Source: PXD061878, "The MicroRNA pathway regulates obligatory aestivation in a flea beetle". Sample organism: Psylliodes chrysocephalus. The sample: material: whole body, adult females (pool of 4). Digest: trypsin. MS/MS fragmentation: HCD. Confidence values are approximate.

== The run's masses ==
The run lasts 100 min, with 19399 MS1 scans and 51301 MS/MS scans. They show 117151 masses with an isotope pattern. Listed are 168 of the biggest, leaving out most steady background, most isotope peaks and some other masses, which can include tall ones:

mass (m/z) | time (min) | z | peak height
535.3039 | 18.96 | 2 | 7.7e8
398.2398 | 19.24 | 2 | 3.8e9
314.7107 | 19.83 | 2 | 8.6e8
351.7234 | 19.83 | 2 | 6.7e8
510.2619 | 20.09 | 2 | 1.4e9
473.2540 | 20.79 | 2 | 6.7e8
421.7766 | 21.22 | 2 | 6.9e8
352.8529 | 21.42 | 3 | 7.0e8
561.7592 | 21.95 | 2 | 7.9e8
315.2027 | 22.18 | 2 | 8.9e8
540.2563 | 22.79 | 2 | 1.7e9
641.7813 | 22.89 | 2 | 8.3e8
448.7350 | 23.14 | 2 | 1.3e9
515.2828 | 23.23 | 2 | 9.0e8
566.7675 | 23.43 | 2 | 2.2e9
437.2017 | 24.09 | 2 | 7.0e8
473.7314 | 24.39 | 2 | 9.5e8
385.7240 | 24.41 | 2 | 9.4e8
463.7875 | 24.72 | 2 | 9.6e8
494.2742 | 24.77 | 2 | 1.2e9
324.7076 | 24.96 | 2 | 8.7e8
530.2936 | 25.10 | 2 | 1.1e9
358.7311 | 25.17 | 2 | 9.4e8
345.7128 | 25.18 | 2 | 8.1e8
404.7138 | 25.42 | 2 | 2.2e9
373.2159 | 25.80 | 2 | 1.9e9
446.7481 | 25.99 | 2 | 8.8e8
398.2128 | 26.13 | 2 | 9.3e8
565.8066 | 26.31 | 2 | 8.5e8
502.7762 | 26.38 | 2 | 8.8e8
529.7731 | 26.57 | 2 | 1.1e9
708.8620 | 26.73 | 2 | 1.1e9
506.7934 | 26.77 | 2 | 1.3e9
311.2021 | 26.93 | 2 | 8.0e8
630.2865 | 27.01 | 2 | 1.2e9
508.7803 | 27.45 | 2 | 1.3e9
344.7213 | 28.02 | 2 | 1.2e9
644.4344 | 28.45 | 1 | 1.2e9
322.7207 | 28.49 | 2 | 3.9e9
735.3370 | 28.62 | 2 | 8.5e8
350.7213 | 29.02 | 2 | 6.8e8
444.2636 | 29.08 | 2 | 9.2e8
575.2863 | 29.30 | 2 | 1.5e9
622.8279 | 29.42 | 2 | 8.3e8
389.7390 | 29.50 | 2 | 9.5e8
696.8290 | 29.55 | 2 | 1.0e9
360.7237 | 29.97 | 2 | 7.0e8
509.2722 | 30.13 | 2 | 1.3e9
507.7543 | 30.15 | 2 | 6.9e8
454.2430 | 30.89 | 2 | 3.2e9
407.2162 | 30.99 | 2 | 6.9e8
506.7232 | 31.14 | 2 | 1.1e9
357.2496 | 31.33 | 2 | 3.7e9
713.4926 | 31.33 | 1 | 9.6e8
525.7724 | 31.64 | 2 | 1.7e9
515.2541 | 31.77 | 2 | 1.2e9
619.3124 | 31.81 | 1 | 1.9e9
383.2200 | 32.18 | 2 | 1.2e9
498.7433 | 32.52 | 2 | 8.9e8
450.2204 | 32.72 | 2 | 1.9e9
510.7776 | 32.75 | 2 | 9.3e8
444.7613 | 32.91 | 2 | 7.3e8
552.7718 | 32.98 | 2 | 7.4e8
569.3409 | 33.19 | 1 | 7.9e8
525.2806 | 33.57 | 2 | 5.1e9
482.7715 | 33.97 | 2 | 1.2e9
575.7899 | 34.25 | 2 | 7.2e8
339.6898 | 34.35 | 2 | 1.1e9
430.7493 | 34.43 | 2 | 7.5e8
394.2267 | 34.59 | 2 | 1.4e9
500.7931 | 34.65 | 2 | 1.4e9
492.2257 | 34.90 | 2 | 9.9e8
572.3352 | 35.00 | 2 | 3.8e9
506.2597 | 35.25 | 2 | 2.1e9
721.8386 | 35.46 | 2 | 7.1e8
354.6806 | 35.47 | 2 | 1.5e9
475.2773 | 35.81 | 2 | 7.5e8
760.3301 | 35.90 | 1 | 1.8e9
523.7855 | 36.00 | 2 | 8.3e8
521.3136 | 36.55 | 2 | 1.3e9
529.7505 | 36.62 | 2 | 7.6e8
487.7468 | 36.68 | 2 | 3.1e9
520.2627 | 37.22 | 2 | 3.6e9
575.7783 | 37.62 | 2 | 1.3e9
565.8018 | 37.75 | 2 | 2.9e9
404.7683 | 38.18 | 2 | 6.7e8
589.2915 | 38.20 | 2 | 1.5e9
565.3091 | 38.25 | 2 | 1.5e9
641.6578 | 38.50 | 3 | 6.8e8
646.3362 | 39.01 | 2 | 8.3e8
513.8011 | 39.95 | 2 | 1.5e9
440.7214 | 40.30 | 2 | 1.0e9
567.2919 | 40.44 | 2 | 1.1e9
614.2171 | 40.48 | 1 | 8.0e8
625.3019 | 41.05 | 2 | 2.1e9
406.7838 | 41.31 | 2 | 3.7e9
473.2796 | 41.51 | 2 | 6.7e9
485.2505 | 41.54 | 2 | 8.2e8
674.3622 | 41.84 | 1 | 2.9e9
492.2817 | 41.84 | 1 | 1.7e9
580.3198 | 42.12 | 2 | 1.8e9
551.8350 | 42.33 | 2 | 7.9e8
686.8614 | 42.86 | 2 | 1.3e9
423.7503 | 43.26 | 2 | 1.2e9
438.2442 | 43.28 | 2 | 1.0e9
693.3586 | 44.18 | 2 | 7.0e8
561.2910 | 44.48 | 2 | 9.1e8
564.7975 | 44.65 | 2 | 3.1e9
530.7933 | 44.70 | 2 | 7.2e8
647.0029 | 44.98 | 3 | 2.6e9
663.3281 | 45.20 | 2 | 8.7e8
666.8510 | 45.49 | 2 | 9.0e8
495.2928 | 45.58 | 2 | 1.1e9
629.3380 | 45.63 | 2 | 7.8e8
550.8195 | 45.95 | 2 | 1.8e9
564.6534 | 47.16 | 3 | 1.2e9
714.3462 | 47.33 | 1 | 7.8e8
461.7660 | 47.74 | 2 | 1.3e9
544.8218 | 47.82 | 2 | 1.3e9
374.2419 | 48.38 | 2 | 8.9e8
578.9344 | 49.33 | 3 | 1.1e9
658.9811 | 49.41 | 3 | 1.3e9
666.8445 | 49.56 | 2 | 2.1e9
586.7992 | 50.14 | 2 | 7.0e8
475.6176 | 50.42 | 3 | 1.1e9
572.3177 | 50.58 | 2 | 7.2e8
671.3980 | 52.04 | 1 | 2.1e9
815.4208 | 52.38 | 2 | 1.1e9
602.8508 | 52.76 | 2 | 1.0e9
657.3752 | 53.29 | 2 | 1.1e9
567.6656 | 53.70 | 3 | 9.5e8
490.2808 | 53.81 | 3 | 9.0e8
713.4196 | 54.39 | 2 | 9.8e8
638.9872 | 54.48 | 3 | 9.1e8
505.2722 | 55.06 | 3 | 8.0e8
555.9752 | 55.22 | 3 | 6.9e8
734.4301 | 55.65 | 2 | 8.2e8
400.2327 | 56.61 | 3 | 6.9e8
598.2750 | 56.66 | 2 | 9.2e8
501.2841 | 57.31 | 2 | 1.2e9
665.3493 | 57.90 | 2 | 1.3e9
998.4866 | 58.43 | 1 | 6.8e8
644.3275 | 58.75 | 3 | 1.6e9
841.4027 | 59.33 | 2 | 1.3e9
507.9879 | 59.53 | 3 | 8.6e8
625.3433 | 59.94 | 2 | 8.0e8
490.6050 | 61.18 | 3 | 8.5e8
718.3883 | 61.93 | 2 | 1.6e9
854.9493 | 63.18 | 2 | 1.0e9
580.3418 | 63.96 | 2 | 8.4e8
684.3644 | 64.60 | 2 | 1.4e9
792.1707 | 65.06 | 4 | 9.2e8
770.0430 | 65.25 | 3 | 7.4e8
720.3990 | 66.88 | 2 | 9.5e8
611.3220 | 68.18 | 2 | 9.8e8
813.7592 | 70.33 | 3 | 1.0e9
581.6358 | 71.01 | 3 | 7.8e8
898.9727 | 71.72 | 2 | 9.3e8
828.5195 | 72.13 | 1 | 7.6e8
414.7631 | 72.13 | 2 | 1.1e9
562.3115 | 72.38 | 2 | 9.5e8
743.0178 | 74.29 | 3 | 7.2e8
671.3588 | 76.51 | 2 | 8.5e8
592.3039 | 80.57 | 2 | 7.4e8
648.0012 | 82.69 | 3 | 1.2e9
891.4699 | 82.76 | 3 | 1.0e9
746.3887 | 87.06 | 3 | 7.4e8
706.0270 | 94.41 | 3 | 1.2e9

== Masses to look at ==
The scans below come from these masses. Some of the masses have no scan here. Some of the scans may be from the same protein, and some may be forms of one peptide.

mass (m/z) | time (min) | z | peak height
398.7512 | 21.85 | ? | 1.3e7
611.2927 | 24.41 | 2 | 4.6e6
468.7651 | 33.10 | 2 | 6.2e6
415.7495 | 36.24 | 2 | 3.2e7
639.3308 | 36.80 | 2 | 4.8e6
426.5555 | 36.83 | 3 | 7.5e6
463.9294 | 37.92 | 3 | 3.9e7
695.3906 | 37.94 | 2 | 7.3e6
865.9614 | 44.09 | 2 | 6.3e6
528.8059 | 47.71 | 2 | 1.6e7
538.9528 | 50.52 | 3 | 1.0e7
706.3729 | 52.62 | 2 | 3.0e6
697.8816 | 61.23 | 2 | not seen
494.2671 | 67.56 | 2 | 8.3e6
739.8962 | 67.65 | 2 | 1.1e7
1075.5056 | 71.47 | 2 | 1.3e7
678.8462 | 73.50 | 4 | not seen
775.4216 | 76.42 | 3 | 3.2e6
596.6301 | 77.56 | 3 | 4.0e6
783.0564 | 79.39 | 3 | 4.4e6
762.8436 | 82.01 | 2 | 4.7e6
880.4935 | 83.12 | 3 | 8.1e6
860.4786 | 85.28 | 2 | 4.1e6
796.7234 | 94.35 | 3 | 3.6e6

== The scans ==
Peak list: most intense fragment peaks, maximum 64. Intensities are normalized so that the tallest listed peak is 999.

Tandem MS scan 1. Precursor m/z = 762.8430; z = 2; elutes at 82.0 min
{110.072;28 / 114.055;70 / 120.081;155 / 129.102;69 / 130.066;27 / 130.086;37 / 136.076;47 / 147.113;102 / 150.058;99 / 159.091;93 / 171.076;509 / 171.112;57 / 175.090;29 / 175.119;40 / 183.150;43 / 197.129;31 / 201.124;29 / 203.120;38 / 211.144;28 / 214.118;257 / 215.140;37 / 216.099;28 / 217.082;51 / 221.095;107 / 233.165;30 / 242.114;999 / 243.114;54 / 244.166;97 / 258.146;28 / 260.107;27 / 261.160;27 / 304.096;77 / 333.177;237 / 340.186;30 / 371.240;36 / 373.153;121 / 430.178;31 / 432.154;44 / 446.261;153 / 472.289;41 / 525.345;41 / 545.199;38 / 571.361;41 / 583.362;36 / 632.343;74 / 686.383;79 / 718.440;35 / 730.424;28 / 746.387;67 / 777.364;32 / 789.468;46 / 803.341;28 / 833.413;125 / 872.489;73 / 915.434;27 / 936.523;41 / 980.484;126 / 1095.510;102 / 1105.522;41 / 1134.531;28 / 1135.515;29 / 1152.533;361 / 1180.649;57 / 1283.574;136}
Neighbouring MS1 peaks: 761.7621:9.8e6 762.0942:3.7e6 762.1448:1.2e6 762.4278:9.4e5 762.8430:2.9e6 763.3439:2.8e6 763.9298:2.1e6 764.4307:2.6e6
Sequences that fit:
1. (+42.01)-AGAMGDFSNWLGEK (99%)
Peak identities: 147.113 [y1] | 333.177 [y3] | 446.261 [y4] | 632.343 [y5] | 746.387 [y6] | 833.413 [y7] | 980.484 [y8] | 1095.510 [y9] | 1152.533 [y10] | 1283.574 [y11] | 114.055 [b1] | 171.076 [b2] | 242.114 [b3] | 373.153 [b4] | 430.178 [b5] | 545.199 [b6] | 129.102 [y1-H2O] | 130.086 [y1-NH3] | 258.146 [y2-H2O] | 1134.531 [y10-H2O] | 1135.515 [y10-NH3] | 214.118 [a3] | 171.112 [int(LG)] | 260.107 [int(GAM)] | 304.096 [int(MGD)] | 120.081 [imm(F)] | 159.091 [imm(W)]

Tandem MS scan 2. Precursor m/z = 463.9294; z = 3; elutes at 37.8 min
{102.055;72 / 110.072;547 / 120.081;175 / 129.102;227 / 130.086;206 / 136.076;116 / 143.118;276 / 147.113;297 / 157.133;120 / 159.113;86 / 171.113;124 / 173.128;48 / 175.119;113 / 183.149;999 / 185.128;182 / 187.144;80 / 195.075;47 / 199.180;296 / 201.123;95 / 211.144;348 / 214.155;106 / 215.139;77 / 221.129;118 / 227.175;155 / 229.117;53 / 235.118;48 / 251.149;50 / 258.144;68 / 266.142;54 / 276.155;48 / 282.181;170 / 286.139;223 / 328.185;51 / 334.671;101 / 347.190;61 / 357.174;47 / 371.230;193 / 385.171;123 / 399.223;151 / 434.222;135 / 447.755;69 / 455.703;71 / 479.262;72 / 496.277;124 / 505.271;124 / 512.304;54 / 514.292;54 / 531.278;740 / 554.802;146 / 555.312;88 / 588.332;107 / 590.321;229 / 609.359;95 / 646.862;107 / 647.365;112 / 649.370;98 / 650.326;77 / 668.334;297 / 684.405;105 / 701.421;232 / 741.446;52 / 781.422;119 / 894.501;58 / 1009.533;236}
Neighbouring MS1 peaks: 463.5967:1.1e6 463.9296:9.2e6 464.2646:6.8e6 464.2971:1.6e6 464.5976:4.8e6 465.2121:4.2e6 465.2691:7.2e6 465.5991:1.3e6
Sequences that fit:
1. PLAVDLLHPSAEK (99%)
Peak identities: 147.113 [y1] | 276.155 [y2] | 347.190 [y3] | 434.222 [y4] | 531.278 [y5] | 266.142 [y5^2] | 668.334 [y6] | 334.671 [y6^2] | 781.422 [y7] | 894.501 [y8] | 447.755 [y8^2] | 1009.533 [y9] | 505.271 [y9^2] | 554.802 [y10^2] | 590.321 [y11^2] | 646.862 [y12^2] | 211.144 [b2] | 282.181 [b3] | 496.277 [b5] | 609.359 [b6] | 129.102 [y1-H2O] | 130.086 [y1-NH3] | 258.144 [y2-H2O] | 650.326 [y6-H2O] | 183.149 [a2] | 143.118 [int(AV-CO)] | 157.133 [int(LA-CO)] | 171.113 [int(AV)] | 185.128 [int(LA)] | 199.180 [int(LL-CO)] | 201.123 [int(DL-CO)] | 227.175 [int(LL)] | 229.117 [int(DL)] | 235.118 [int(HP)] | 251.149 [int(LH)] | 286.139 [int(AVD)] | 328.185 [int(VDL)] | 385.171 [int(PSAE)] | 399.223 [int(LAVD)] | 479.262 [int(DLLH)] | 102.055 [imm(E)] | 110.072 [imm(H)] | 647.365 [y12^2 iso1]

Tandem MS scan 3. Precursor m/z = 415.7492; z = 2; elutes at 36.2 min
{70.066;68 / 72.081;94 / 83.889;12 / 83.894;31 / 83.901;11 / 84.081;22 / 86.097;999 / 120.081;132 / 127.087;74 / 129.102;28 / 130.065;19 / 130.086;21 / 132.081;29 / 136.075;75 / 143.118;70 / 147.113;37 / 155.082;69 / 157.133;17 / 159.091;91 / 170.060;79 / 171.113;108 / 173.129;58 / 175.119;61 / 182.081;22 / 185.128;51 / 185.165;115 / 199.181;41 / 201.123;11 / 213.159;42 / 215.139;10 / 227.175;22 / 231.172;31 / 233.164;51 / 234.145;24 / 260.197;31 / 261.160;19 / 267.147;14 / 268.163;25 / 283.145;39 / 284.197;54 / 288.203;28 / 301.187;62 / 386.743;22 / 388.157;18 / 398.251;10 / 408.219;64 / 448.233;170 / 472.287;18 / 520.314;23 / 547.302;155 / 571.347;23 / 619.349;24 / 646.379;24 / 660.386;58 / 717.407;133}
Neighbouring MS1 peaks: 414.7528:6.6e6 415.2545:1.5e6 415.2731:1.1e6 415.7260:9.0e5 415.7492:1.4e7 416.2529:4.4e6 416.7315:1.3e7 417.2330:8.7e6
Sequences that fit:
1. LGLVC(+57.02)LR (99%)
Peak identities: 175.119 [y1] | 288.203 [y2] | 448.233 [y3] | 547.302 [y4] | 660.386 [y5] | 717.407 [y6] | 171.113 [b2] | 284.197 [b3] | 143.118 [a2] | 185.165 [int(LV-CO)] | 213.159 [int(LV)] | 72.081 [imm(V)] | 86.097 [imm(L/I)]

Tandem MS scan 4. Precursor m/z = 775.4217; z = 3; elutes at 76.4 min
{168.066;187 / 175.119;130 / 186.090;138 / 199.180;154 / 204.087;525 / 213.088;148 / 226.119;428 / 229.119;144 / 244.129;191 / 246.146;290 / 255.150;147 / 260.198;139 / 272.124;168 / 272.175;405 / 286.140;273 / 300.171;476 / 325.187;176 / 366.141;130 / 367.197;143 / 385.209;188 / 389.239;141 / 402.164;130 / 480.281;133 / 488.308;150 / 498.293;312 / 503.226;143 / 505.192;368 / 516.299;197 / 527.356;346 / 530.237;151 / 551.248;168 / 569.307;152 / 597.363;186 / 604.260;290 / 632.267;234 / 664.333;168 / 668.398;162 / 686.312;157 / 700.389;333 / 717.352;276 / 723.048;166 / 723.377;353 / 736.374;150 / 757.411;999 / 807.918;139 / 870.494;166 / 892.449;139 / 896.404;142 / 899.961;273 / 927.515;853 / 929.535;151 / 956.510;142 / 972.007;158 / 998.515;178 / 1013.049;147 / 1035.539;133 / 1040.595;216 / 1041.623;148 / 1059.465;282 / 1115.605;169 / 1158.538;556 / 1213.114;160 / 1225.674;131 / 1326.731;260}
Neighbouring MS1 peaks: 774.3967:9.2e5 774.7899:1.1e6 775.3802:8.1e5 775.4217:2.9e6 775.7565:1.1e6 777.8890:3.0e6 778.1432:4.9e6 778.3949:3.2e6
Sequences that fit:
1. EGVVLVTGAGDVGQLGLGPDVLEK with an M+2 precursor (95%)
Peak identities: 389.239 [y3] | 488.308 [y4] | 700.389 [y6] | 757.411 [y7] | 870.494 [y8] | 927.515 [y9] | 1040.595 [y10] | 1225.674 [y12] | 286.140 [b3] | 385.209 [b4] | 498.293 [b5] | 597.363 [b6] | 998.515 [b11] | 367.197 [b4-H2O] | 480.281 [b5-H2O] | 272.124 [int(GDV)] | 325.187 [int(GLGP)]

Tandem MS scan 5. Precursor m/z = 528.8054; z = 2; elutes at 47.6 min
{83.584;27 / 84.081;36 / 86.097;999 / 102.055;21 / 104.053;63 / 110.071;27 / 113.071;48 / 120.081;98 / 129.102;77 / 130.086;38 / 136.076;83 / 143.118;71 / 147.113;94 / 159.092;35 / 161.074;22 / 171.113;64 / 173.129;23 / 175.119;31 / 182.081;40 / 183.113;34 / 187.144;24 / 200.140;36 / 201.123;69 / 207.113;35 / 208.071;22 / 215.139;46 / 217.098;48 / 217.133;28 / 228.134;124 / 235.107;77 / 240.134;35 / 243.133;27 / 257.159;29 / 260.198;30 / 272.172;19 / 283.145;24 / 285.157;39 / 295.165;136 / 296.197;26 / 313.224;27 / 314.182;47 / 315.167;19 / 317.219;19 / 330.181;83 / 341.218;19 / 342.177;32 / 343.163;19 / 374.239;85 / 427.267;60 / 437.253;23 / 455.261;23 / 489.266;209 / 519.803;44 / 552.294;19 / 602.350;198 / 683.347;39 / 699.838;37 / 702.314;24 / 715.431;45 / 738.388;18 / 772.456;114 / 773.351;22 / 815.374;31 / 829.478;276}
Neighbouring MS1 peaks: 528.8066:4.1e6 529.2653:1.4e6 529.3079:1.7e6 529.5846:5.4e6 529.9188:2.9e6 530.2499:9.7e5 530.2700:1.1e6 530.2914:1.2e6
Sequences that fit:
1. NILNVNELK (60%)
Peak identities: 147.113 [y1] | 260.198 [y2] | 602.350 [y5] | 829.478 [y7] | 228.134 [b2] | 341.218 [b3] | 455.261 [b4] | 129.102 [y1-H2O] | 130.086 [y1-NH3] | 437.253 [b4-H2O] | 200.140 [a2] | 313.224 [a3] | 427.267 [a4] | 519.803 [prec-H2O^2] | 215.139 [int(EL-CO)] | 243.133 [int(EL)] | 343.163 [int(VNE)] | 84.081 [imm(K-NH3)] | 86.097 [imm(L/I)] | 102.055 [imm(E)]

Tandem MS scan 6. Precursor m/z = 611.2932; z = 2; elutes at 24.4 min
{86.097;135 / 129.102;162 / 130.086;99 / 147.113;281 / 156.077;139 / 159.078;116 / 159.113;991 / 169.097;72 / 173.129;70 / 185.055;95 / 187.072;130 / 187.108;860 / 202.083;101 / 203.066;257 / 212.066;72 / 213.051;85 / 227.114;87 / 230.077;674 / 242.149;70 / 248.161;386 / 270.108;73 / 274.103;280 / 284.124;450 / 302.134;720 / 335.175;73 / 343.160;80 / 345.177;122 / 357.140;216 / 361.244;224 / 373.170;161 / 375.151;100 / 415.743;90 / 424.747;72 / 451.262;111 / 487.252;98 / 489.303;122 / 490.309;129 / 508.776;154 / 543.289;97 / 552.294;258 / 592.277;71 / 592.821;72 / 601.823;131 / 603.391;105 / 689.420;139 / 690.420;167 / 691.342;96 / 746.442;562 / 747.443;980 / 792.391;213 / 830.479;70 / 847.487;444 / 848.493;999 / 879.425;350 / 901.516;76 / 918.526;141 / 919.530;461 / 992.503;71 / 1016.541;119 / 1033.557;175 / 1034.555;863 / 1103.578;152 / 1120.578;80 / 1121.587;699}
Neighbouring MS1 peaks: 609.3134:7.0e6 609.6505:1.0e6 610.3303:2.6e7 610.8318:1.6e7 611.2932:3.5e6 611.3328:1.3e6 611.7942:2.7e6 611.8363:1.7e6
Sequences that fit:
1. DNLSTVQEGMK (99%)
Peak identities: 147.113 [y1] | 335.175 [y3] | 592.277 [y5] | 691.342 [y6] | 792.391 [y7] | 879.425 [y8] | 992.503 [y9] | 230.077 [b2] | 343.160 [b3] | 129.102 [y1-H2O] | 130.086 [y1-NH3] | 212.066 [b2-H2O] | 213.051 [b2-NH3] | 202.083 [a2] | 86.097 [imm(L/I)]

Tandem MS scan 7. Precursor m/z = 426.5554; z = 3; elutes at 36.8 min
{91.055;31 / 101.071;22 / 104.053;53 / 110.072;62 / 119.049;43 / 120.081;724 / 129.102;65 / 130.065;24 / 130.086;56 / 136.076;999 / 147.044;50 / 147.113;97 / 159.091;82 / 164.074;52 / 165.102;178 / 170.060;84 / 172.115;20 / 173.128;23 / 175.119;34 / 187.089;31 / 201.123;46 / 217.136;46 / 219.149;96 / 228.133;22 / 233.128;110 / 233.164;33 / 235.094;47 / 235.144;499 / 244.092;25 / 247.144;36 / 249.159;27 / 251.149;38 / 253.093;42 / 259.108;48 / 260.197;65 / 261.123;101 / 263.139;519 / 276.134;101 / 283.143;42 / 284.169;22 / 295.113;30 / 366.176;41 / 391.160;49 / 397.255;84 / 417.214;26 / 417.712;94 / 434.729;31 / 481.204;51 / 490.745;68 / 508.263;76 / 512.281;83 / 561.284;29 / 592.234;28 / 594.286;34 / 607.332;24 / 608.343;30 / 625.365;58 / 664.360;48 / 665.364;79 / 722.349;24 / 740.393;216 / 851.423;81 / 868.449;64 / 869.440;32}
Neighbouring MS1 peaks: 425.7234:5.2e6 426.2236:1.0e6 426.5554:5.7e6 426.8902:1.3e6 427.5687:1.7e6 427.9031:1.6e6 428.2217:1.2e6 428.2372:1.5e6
Sequences that fit:
1. YVFQDIDHLK (99%)
Peak identities: 147.113 [y1] | 260.197 [y2] | 397.255 [y3] | 512.281 [y4] | 625.365 [y5] | 740.393 [y6] | 868.449 [y7] | 434.729 [y7^2] | 508.263 [y8^2] | 263.139 [b2] | 129.102 [y1-H2O] | 130.086 [y1-NH3] | 608.343 [y5-NH3] | 851.423 [y7-NH3] | 235.144 [a2] | 219.149 [int(VF-CO)] | 244.092 [int(QD)] | 247.144 [int(VF)] | 251.149 [int(HL)] | 253.093 [int(DH)] | 276.134 [int(FQ)] | 366.176 [int(IDH)] | 391.160 [int(FQD)] | 481.204 [int(DIDH)] | 101.071 [imm(Q)] | 110.072 [imm(H)] | 120.081 [imm(F)] | 136.076 [imm(Y)]

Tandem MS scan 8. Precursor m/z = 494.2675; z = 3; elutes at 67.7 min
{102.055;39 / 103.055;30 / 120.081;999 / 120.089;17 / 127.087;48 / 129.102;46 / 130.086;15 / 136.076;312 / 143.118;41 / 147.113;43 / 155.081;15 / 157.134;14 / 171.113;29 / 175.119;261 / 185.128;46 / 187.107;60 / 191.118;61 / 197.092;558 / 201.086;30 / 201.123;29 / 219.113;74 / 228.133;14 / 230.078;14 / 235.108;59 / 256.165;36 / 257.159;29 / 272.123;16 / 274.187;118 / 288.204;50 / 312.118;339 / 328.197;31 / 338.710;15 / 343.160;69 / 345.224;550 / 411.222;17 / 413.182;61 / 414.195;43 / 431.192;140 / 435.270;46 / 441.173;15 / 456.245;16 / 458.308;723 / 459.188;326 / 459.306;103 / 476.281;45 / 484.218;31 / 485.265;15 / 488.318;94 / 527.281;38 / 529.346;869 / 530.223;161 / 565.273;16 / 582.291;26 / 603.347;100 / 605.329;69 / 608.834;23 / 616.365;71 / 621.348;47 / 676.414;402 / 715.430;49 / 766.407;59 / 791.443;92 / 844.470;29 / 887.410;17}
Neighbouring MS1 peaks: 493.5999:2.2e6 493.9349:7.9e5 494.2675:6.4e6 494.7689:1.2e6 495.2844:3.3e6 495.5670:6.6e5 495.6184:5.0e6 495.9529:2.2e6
Sequences that fit:
1. NDIALAYLETSLR with an M+2 precursor (65%)
Peak identities: 175.119 [y1] | 288.204 [y2] | 476.281 [y4] | 605.329 [y5] | 230.078 [b2] | 343.160 [b3] | 414.195 [b4] | 527.281 [b5] | 616.365 [y11-H2O^2] | 102.055 [imm(E)] | 136.076 [imm(Y)]

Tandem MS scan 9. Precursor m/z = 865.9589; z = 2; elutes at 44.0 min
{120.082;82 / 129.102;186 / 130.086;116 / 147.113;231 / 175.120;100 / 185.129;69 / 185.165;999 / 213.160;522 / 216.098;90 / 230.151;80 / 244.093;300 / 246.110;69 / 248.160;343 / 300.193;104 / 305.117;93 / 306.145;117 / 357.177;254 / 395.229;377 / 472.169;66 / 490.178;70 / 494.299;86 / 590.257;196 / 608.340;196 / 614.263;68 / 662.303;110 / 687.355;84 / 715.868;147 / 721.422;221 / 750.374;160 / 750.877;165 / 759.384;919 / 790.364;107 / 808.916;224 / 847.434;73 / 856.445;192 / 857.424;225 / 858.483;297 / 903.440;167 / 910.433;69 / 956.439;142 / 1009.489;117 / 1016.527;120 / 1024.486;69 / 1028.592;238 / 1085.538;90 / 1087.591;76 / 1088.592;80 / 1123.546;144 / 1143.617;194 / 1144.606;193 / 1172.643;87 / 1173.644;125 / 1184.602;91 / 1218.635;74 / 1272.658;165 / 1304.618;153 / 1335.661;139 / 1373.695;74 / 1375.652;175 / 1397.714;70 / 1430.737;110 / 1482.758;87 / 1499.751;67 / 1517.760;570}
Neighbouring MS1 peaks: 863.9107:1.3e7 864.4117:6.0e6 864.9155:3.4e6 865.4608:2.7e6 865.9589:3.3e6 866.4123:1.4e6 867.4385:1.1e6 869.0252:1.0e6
Sequences that fit: unassigned

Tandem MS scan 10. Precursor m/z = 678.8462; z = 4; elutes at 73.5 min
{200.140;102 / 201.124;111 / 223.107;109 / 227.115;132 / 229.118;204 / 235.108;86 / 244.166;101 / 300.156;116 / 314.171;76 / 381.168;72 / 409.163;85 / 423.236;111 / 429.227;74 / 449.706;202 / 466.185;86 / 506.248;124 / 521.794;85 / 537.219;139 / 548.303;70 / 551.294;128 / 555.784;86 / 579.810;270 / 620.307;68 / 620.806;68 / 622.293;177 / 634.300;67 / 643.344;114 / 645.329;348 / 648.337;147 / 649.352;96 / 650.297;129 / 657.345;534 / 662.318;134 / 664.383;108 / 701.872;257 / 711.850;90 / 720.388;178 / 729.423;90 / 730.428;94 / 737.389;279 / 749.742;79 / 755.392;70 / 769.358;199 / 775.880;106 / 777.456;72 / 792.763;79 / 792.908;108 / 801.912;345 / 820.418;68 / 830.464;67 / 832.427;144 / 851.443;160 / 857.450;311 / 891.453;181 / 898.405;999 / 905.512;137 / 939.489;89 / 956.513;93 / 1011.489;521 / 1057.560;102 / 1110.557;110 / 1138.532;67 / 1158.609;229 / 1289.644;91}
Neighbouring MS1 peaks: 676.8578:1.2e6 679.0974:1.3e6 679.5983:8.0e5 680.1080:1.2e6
Sequences that fit: no confident match

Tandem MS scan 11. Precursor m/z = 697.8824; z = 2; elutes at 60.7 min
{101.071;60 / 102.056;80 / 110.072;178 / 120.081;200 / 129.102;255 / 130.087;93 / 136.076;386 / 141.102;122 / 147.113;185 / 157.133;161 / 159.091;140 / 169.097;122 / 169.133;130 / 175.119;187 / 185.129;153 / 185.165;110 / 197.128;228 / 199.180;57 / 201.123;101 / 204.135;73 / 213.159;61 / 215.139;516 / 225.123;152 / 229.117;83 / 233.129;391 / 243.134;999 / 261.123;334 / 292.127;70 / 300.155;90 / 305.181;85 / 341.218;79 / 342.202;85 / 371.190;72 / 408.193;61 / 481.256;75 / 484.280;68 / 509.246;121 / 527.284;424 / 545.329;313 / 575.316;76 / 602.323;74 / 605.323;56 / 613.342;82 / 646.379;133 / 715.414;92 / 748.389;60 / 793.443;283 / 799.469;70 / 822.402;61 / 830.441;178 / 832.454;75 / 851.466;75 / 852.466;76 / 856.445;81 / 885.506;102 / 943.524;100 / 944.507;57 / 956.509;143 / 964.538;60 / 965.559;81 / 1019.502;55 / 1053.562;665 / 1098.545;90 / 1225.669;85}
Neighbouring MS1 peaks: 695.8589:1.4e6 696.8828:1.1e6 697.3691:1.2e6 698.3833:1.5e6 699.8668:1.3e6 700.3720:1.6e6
Sequences that fit:
1. ELVPYFTPTLSK (99%)
Peak identities: 147.113 [y1] | 545.329 [y5] | 646.379 [y6] | 793.443 [y7] | 956.509 [y8] | 1053.562 [y9] | 527.284 [y9^2] | 243.134 [b2] | 342.202 [b3] | 602.323 [b5] | 129.102 [y1-H2O] | 130.087 [y1-NH3] | 225.123 [b2-H2O] | 102.056 [a1] | 215.139 [a2] | 169.133 [int(VP-CO)] | 185.165 [int(LV-CO)] | 197.128 [int(VP)] | 201.123 [int(LS)] | 213.159 [int(LV)] | 233.129 [int(PY-CO)] | 261.123 [int(PY)] | 300.155 [int(TPT)] | 408.193 [int(PYF)] | 120.081 [imm(F)] | 136.076 [imm(Y)]

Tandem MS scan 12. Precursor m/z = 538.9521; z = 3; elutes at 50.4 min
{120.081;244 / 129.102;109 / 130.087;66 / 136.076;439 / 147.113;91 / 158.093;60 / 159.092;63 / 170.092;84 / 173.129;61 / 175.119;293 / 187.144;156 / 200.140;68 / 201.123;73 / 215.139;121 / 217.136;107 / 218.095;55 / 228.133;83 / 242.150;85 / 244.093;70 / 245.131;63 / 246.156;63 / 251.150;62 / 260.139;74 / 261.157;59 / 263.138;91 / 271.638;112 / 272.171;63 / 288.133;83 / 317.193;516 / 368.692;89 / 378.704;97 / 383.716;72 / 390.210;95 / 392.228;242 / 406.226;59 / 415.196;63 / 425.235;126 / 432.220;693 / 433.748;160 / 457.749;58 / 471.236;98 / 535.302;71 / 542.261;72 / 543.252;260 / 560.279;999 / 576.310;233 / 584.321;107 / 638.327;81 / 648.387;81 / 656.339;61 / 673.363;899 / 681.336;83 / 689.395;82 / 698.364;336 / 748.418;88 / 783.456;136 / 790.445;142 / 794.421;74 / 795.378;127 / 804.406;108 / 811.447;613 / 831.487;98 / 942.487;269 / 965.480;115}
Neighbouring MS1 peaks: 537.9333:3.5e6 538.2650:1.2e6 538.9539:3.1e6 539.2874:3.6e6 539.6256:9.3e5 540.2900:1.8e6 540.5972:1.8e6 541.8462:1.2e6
Sequences that fit:
1. YGIHLNLMLQDAAR (99%)
Peak identities: 175.119 [y1] | 246.156 [y2] | 317.193 [y3] | 432.220 [y4] | 560.279 [y5] | 673.363 [y6] | 804.406 [y7] | 471.236 [b4] | 584.321 [b5] | 698.364 [b6] | 811.447 [b7] | 406.226 [b7^2] | 942.487 [b8] | 158.093 [y1-NH3] | 415.196 [y4-NH3] | 543.252 [y5-NH3] | 271.638 [y5-H2O^2] | 656.339 [y6-NH3] | 681.336 [b6-NH3] | 794.421 [b7-NH3] | 783.456 [a7] | 200.140 [int(LN-CO)] | 217.136 [int(LM-CO)] | 228.133 [int(LN)] | 242.150 [int(LQ)] | 244.093 [int(QD)] | 245.131 [int(LM)] | 251.150 [int(IH)] | 136.076 [imm(Y)]

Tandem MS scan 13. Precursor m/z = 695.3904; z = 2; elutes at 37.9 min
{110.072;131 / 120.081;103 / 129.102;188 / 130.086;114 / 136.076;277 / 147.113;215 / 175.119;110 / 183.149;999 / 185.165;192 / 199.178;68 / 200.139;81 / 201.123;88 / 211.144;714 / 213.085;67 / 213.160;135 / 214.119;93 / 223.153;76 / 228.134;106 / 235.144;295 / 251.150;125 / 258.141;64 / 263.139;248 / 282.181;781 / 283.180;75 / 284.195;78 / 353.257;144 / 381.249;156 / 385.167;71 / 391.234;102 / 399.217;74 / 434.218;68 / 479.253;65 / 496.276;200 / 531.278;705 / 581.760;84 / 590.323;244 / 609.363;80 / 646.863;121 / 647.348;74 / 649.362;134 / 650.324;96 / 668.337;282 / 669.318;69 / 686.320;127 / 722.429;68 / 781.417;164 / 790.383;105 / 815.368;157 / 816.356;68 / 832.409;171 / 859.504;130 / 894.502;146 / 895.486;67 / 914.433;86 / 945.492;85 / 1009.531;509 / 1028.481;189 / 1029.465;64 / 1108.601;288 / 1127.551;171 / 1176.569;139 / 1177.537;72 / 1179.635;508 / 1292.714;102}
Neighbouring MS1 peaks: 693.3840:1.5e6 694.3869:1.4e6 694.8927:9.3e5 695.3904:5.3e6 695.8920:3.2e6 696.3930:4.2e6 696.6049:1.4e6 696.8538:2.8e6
The same neutral mass as scan 2, in a different charge state and at about the same time. Recurring here: scan 2's y1, y5, y6, y7, y8, y9, y11^2 and y12^2.
Sequences that fit:
1. PLAVDLLHPSAEK (99%)
Peak identities: 147.113 [y1] | 531.278 [y5] | 668.337 [y6] | 781.417 [y7] | 894.502 [y8] | 1009.531 [y9] | 1108.601 [y10] | 1179.635 [y11] | 590.323 [y11^2] | 1292.714 [y12] | 646.863 [y12^2] | 211.144 [b2] | 282.181 [b3] | 381.249 [b4] | 496.276 [b5] | 609.363 [b6] | 859.504 [b8] | 129.102 [y1-H2O] | 130.086 [y1-NH3] | 258.141 [y2-H2O] | 650.324 [y6-H2O] | 183.149 [a2] | 353.257 [a4] | 251.150 [int(LH)] | 284.195 [int(LAV)] | 110.072 [imm(H)]

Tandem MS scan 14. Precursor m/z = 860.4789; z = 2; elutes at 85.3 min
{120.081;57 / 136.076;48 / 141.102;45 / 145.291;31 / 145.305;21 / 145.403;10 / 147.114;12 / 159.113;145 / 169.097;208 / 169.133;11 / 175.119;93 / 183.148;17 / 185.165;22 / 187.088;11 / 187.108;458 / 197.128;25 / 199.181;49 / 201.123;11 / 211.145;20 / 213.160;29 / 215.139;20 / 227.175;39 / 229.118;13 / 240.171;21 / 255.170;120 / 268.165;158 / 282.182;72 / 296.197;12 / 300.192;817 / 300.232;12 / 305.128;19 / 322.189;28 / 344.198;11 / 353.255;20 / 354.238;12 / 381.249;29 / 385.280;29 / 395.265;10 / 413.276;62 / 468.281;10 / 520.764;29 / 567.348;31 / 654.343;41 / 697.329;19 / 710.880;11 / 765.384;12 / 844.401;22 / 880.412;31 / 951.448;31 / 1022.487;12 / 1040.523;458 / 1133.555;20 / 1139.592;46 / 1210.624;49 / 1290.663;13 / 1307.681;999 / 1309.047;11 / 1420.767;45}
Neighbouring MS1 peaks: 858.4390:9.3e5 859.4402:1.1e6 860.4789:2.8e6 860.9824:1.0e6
Sequences that fit:
1. SVLLPAVPVFMYLDR (99%)
Peak identities: 175.119 [y1] | 697.329 [y5] | 844.401 [y6] | 1040.523 [y8] | 520.764 [y8^2] | 1139.592 [y9] | 1210.624 [y10] | 1307.681 [y11] | 654.343 [y11^2] | 1420.767 [y12] | 710.880 [y12^2] | 187.108 [b2] | 300.192 [b3] | 413.276 [b4] | 1290.663 [y11-NH3] | 169.097 [b2-H2O] | 282.182 [b3-H2O] | 395.265 [b4-H2O] | 159.113 [a2] | 385.280 [a4] | 169.133 [int(VP-CO)] | 183.148 [int(LP-CO)] | 185.165 [int(VL-CO)] | 197.128 [int(VP)] | 199.181 [int(LL-CO)] | 201.123 [int(LD-CO)] | 211.145 [int(LP)] | 213.160 [int(VL)] | 227.175 [int(LL)] | 229.118 [int(LD)] | 268.165 [int(PAV)] | 296.197 [int(VPV)] | 344.198 [int(PVF)] | 381.249 [int(LPAV)] | 120.081 [imm(F)] | 136.076 [imm(Y)]

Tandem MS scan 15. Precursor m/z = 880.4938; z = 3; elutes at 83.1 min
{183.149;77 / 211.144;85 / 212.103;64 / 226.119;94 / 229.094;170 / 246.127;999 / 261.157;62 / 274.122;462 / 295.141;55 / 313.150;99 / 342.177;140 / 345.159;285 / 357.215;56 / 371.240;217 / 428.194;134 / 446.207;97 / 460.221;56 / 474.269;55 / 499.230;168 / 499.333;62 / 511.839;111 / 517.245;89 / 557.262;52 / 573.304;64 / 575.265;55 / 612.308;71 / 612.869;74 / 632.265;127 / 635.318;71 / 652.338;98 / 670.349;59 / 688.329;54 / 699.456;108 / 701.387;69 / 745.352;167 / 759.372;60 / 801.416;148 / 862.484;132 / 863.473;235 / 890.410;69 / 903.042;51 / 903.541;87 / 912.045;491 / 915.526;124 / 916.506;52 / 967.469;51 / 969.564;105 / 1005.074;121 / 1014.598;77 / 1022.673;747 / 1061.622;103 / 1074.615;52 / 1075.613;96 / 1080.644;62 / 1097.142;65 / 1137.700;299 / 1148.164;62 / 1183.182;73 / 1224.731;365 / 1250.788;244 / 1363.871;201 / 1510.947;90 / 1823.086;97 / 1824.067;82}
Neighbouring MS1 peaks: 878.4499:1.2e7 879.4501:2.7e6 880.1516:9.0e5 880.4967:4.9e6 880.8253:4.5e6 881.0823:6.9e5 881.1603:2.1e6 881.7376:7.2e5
Sequences that fit:
1. C(+57.02)IATALADPNTFLLDPLLSLKPVR with an M+1 precursor (99%)
Peak identities: 371.240 [y3] | 499.333 [y4] | 699.456 [y6] | 1022.673 [y9] | 511.839 [y9^2] | 1137.700 [y10] | 1250.788 [y11] | 1363.871 [y12] | 1510.947 [y13] | 1823.086 [y16] | 912.045 [y16^2] | 969.564 [y17^2] | 1005.074 [y18^2] | 1061.622 [y19^2] | 1097.142 [y20^2] | 1183.182 [y22^2] | 274.122 [b2] | 345.159 [b3] | 446.207 [b4] | 517.245 [b5] | 903.042 [y16-H2O^2] | 903.541 [y16-NH3^2] | 428.194 [b4-H2O] | 499.230 [b5-H2O] | 246.127 [a2] | 183.149 [int(PL-CO)] | 211.144 [int(PL)] | 212.103 [int(PN)] | 295.141 [int(PNT-H2O)] | 313.150 [int(PNT)] | 357.215 [int(IATA)] | 460.221 [int(PNTF)] | 573.304 [int(PNTFL)]

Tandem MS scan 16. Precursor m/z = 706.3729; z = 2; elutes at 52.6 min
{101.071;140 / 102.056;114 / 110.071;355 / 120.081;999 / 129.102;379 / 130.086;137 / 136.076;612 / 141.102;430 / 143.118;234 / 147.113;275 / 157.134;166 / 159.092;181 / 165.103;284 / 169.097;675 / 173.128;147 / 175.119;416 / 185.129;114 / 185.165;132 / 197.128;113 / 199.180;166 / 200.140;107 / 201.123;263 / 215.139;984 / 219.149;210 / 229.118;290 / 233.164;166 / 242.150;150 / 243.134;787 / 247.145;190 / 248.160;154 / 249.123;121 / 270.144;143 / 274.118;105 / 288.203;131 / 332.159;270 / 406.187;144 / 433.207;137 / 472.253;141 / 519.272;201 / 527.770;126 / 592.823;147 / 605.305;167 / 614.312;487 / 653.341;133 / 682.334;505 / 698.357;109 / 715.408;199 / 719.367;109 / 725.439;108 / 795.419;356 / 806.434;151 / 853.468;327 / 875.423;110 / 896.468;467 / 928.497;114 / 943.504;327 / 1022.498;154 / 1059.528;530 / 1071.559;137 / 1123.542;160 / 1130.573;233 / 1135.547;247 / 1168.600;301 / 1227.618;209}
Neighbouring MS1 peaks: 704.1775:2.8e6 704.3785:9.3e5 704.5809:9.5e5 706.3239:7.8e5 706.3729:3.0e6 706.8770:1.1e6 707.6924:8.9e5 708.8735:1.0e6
Sequences that fit:
1. LAPAYTLYLC(+57.02)AR (99%)
Peak identities: 175.119 [y1] | 406.187 [y3] | 519.272 [y4] | 682.334 [y5] | 795.419 [y6] | 896.468 [y7] | 1059.528 [y8] | 1130.573 [y9] | 1227.618 [y10] | 614.312 [y10^2] | 185.129 [b2] | 605.305 [y10-H2O^2] | 157.134 [a2] | 332.159 [int(PAY)] | 433.207 [int(PAYT)] | 136.076 [imm(Y)]

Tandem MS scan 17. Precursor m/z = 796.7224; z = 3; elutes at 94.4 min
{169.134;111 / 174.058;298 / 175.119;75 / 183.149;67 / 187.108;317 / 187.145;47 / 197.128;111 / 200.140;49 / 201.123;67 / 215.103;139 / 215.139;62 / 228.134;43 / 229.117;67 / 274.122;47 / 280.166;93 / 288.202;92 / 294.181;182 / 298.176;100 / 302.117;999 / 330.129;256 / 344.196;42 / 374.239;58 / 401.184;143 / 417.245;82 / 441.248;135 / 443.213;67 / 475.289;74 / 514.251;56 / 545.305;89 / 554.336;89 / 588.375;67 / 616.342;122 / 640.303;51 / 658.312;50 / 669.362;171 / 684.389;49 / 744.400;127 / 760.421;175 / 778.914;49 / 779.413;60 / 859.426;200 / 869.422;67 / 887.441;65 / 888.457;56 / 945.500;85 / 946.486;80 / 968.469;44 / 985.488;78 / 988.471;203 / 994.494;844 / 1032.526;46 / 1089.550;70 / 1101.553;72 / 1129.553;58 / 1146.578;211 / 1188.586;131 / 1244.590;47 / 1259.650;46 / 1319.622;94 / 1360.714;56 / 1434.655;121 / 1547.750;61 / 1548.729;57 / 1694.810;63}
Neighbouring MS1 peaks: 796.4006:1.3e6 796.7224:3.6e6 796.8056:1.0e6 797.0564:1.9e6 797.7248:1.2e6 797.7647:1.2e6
Sequences that fit:
1. (+42.01)-MQVPPVFIDMSLEDQAQELR (99%)
Peak identities: 175.119 [y1] | 288.202 [y2] | 417.245 [y3] | 545.305 [y4] | 616.342 [y5] | 744.400 [y6] | 859.426 [y7] | 988.471 [y8] | 1101.553 [y9] | 1188.586 [y10] | 1319.622 [y11] | 1434.655 [y12] | 1547.750 [y13] | 1694.810 [y14] | 994.494 [y17^2] | 174.058 [b1] | 302.117 [b2] | 401.184 [b3] | 985.488 [y17-H2O^2] | 274.122 [a2] | 169.134 [int(VP-CO)] | 197.128 [int(VP)] | 200.140 [int(QV-CO)] | 201.123 [int(SL)] | 228.134 [int(QV)] | 229.117 [int(ID)] | 294.181 [int(VPP)] | 344.196 [int(PVF)] | 441.248 [int(PPVF)] | 554.336 [int(PPVFI)] | 669.362 [int(PPVFID)]

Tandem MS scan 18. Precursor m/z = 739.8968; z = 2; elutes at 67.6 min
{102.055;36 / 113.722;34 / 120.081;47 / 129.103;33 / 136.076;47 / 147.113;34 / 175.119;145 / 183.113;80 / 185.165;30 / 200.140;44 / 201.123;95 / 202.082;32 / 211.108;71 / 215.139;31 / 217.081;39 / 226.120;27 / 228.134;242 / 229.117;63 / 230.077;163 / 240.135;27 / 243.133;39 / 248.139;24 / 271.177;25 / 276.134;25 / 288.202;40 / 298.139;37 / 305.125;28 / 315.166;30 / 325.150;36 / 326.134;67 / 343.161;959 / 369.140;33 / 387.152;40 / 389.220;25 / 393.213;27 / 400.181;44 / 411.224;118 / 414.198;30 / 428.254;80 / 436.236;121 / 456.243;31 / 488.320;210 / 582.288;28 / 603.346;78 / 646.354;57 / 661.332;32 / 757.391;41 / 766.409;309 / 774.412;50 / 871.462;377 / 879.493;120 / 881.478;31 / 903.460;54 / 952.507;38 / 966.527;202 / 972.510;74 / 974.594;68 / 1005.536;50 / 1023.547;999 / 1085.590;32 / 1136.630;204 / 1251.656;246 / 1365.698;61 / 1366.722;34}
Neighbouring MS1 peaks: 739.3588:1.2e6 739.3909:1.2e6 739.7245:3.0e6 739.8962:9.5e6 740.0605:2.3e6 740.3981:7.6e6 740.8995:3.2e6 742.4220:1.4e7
Sequences that fit:
1. NDIALAYLETSLR (98%)
Peak identities: 175.119 [y1] | 288.202 [y2] | 881.478 [y7] | 952.507 [y8] | 1136.630 [y10] | 230.077 [b2] | 343.161 [b3] | 414.198 [b4] | 271.177 [y2-NH3] | 325.150 [b3-H2O] | 326.134 [b3-NH3] | 202.082 [a2] | 315.166 [a3] | 102.055 [imm(E)] | 136.076 [imm(Y)]
Looks chimeric with: QFLSGQLEVELTPQGTLAER, charge 3, m/z 739.39; its peaks: 276.134 [b2] | 389.220 [b3] | 646.354 [y6] | 661.332 [b6] | 774.412 [b7] | 871.462 [y8] | 903.460 [b8] | 972.510 [y9] | 1085.590 [y10]

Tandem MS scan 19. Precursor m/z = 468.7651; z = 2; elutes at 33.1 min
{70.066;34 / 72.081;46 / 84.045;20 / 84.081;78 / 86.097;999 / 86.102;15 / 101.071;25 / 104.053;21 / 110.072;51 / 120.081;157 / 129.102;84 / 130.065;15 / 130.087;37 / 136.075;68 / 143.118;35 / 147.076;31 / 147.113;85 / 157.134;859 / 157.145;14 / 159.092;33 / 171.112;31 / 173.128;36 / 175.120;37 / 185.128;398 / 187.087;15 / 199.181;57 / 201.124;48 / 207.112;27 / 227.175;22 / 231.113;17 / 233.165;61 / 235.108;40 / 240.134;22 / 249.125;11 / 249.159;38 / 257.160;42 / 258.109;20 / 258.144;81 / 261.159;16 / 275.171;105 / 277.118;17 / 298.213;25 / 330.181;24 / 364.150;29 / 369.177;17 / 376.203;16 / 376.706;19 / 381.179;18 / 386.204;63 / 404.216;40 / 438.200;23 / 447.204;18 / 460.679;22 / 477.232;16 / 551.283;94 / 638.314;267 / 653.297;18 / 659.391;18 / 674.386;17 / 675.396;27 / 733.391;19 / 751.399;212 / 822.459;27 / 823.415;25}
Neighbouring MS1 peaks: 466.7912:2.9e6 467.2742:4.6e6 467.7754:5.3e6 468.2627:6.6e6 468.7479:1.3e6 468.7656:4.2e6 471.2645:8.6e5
Sequences that fit:
1. ALLSFEQK with an M+1 precursor (99%)
Peak identities: 147.113 [y1] | 275.171 [y2] | 404.216 [y3] | 551.283 [y4] | 638.314 [y5] | 751.399 [y6] | 376.203 [y6^2] | 185.128 [b2] | 298.213 [b3] | 129.102 [y1-H2O] | 130.087 [y1-NH3] | 257.160 [y2-H2O] | 258.144 [y2-NH3] | 386.204 [y3-H2O] | 733.391 [y6-H2O] | 157.134 [a2] | 173.128 [int(LS-CO)] | 199.181 [int(LL-CO)] | 201.124 [int(LS)] | 207.112 [int(SF-CO)] | 227.175 [int(LL)] | 235.108 [int(SF)] | 249.125 [int(FE-CO)] | 258.109 [int(EQ)] | 277.118 [int(FE)] | 364.150 [int(SFE)] | 477.232 [int(LSFE)] | 84.045 [imm(E-H2O)] | 84.081 [imm(K-NH3)] | 86.097 [imm(L/I)] | 101.071 [imm(Q)] | 120.081 [imm(F)] | 376.706 [y6^2 iso1]

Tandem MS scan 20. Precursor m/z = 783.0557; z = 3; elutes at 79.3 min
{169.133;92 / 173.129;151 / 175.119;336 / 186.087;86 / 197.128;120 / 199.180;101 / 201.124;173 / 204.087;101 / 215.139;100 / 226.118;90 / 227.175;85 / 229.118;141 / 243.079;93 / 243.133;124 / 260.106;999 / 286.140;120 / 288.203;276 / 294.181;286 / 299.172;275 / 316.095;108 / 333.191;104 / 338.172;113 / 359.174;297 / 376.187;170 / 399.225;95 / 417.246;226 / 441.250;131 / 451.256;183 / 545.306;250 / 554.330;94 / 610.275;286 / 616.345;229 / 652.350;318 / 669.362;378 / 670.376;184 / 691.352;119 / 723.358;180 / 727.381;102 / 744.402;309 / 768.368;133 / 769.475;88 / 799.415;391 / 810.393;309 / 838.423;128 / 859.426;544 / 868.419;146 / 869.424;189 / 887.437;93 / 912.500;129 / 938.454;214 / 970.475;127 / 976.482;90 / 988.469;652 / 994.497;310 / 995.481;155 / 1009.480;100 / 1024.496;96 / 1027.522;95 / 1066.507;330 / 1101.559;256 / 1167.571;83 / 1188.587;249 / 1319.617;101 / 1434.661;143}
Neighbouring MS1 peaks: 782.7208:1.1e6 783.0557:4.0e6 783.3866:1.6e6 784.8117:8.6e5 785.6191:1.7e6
Sequences that fit:
1. MQVPPVFIDMSLEDQAQELR with an M+1 precursor (99%)
Peak identities: 175.119 [y1] | 288.203 [y2] | 417.246 [y3] | 545.306 [y4] | 616.345 [y5] | 744.402 [y6] | 859.426 [y7] | 988.469 [y8] | 1101.559 [y9] | 1188.587 [y10] | 1319.617 [y11] | 1434.661 [y12] | 994.497 [y17^2] | 260.106 [b2] | 359.174 [b3] | 652.350 [b6] | 799.415 [b7] | 912.500 [b8] | 1027.522 [b9] | 727.381 [y6-NH3] | 243.079 [b2-NH3] | 169.133 [int(VP-CO)] | 173.129 [int(SL-CO)] | 197.128 [int(VP)] | 201.124 [int(SL)] | 215.139 [int(LE-CO)] | 229.118 [int(ID)] | 243.133 [int(LE)] | 294.181 [int(VPP)] | 376.187 [int(FID)] | 441.250 [int(PPVF)] | 554.330 [int(PPVFI)] | 669.362 [int(PPVFID)]

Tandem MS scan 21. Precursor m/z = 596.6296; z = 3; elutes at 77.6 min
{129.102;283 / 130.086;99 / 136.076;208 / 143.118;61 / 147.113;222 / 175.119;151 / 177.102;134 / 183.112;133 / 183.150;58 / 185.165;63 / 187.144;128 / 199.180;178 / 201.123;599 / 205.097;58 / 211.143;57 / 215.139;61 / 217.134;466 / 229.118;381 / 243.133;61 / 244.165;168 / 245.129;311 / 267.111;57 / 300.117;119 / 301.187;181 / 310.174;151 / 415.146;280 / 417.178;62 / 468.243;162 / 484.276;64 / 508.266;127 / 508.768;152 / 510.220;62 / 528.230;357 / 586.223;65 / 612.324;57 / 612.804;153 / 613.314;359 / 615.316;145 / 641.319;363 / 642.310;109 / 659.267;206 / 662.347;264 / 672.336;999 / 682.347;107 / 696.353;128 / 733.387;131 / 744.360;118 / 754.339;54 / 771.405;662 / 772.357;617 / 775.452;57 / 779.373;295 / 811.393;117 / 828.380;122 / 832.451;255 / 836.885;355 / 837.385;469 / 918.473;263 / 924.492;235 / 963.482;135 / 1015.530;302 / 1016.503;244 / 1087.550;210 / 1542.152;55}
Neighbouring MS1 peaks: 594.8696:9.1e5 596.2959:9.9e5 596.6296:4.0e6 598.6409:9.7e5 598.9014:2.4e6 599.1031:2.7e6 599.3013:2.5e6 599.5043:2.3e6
Sequences that fit:
1. LPSDDLMPFVGFGTYK with an M+1 precursor (99%)
Peak identities: 147.113 [y1] | 310.174 [y2] | 468.243 [y4] | 615.316 [y5] | 672.336 [y6] | 771.405 [y7] | 918.473 [y8] | 1015.530 [y9] | 508.266 [y9^2] | 837.385 [y15^2] | 211.143 [b2] | 528.230 [b5] | 641.319 [b6] | 772.357 [b7] | 129.102 [y1-H2O] | 130.086 [y1-NH3] | 828.380 [y15-H2O^2] | 510.220 [b5-H2O] | 754.339 [b7-H2O] | 183.150 [a2] | 744.360 [a7] | 177.102 [int(GF-CO)] | 201.123 [int(DL-CO)] | 205.097 [int(GF)] | 217.134 [int(PF-CO)] | 229.118 [int(DL)] | 245.129 [int(PF)] | 300.117 [int(PSD)] | 415.146 [int(PSDD)] | 659.267 [int(PSDDLM)] | 136.076 [imm(Y)] | 508.768 [y9^2 iso1]

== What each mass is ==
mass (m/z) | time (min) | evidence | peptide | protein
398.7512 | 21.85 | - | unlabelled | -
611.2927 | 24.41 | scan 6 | DNLSTVQEGMK | Eukaryotic translation initiation factor 3 subunit M (A0A9P0DCH6)
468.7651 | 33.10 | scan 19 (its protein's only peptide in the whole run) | ALLSFEQK with an M+1 precursor | NADP-dependent oxidoreductase domain-containing protein (A0A9P0GEQ4) (rests on one peptide)
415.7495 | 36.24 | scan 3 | LGLVC(+57.02)LR | Eukaryotic translation initiation factor 3 subunit M (A0A9P0DCH6)
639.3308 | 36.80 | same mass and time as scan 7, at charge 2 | YVFQDIDHLK | Eukaryotic translation initiation factor 3 subunit M (A0A9P0DCH6)
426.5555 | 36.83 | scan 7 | YVFQDIDHLK | Eukaryotic translation initiation factor 3 subunit M (A0A9P0DCH6)
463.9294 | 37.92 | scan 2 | PLAVDLLHPSAEK | 40S ribosomal protein S27 (A0A9P0GHP7)
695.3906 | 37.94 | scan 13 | PLAVDLLHPSAEK | 40S ribosomal protein S27 (A0A9P0GHP7)
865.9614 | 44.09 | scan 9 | unlabelled | -
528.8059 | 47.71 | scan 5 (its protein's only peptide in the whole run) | NILNVNELK (uncertain) | GPI transamidase component PIG-S (A0A9P0GBI3), if the peptide is right (rests on one peptide)
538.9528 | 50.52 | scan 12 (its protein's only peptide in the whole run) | YGIHLNLMLQDAAR | Transferrin-like domain-containing protein (A0A9P0CT42) (rests on one peptide)
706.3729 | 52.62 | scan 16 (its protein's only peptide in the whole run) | LAPAYTLYLC(+57.02)AR | Uncharacterized protein (A0A9P0G9S4) (rests on one peptide)
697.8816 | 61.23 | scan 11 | ELVPYFTPTLSK | RCC1-like domain-containing protein (A0A9P0CKC7)
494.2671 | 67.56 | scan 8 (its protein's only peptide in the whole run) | NDIALAYLETSLR with an M+2 precursor (uncertain) | Peptidase S1 domain-containing protein (A0A9P0G5D4), if the peptide is right (rests on one peptide)
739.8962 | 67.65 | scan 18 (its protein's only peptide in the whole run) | NDIALAYLETSLR | Peptidase S1 domain-containing protein (A0A9P0G5D4) (rests on one peptide)
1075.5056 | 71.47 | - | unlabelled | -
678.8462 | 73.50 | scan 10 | unlabelled | -
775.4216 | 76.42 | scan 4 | EGVVLVTGAGDVGQLGLGPDVLEK with an M+2 precursor | RCC1-like domain-containing protein (A0A9P0CKC7)
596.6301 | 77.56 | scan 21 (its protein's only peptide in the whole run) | LPSDDLMPFVGFGTYK with an M+1 precursor | NADP-dependent oxidoreductase domain-containing protein (A0A9P0GEQ4) (rests on one peptide)
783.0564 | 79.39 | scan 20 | MQVPPVFIDMSLEDQAQELR with an M+1 precursor | Eukaryotic translation initiation factor 3 subunit M (A0A9P0DCH6)
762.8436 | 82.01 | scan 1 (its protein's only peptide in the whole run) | (+42.01)-AGAMGDFSNWLGEK | Coiled-coil domain-containing protein 43 (A0A9P0D8D6) (rests on one peptide)
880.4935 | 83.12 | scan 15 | C(+57.02)IATALADPNTFLLDPLLSLKPVR with an M+1 precursor | Eukaryotic translation initiation factor 3 subunit M (A0A9P0DCH6)
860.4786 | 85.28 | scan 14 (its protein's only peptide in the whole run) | SVLLPAVPVFMYLDR | NADH dehydrogenase (Ubiquinone) complex I, assembly factor 6 (A0A9P0D9G2) (rests on one peptide)
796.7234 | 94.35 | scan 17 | (+42.01)-MQVPPVFIDMSLEDQAQELR | Eukaryotic translation initiation factor 3 subunit M (A0A9P0DCH6)

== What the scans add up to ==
- Scans 3, 6, 7, 15, 17 and 20: 5 peptides of Eukaryotic translation initiation factor 3 subunit M (PSYICH_LOCUS14216, A0A9P0DCH6). These scans cover residues 1-20, 100-106, 141-150, 209-232 and 361-371 of its 384 residues.
- Scans 4 and 11: 2 peptides of RCC1-like domain-containing protein (PSYICH_LOCUS2684, A0A9P0CKC7). These scans cover residues 39-62 and 284-295 of its 435 residues.
- Scans 19 and 21: 2 peptides of NADP-dependent oxidoreductase domain-containing protein (PSYICH_LOCUS8373, A0A9P0GEQ4). These scans cover residues 40-55 and 307-314 of its 324 residues.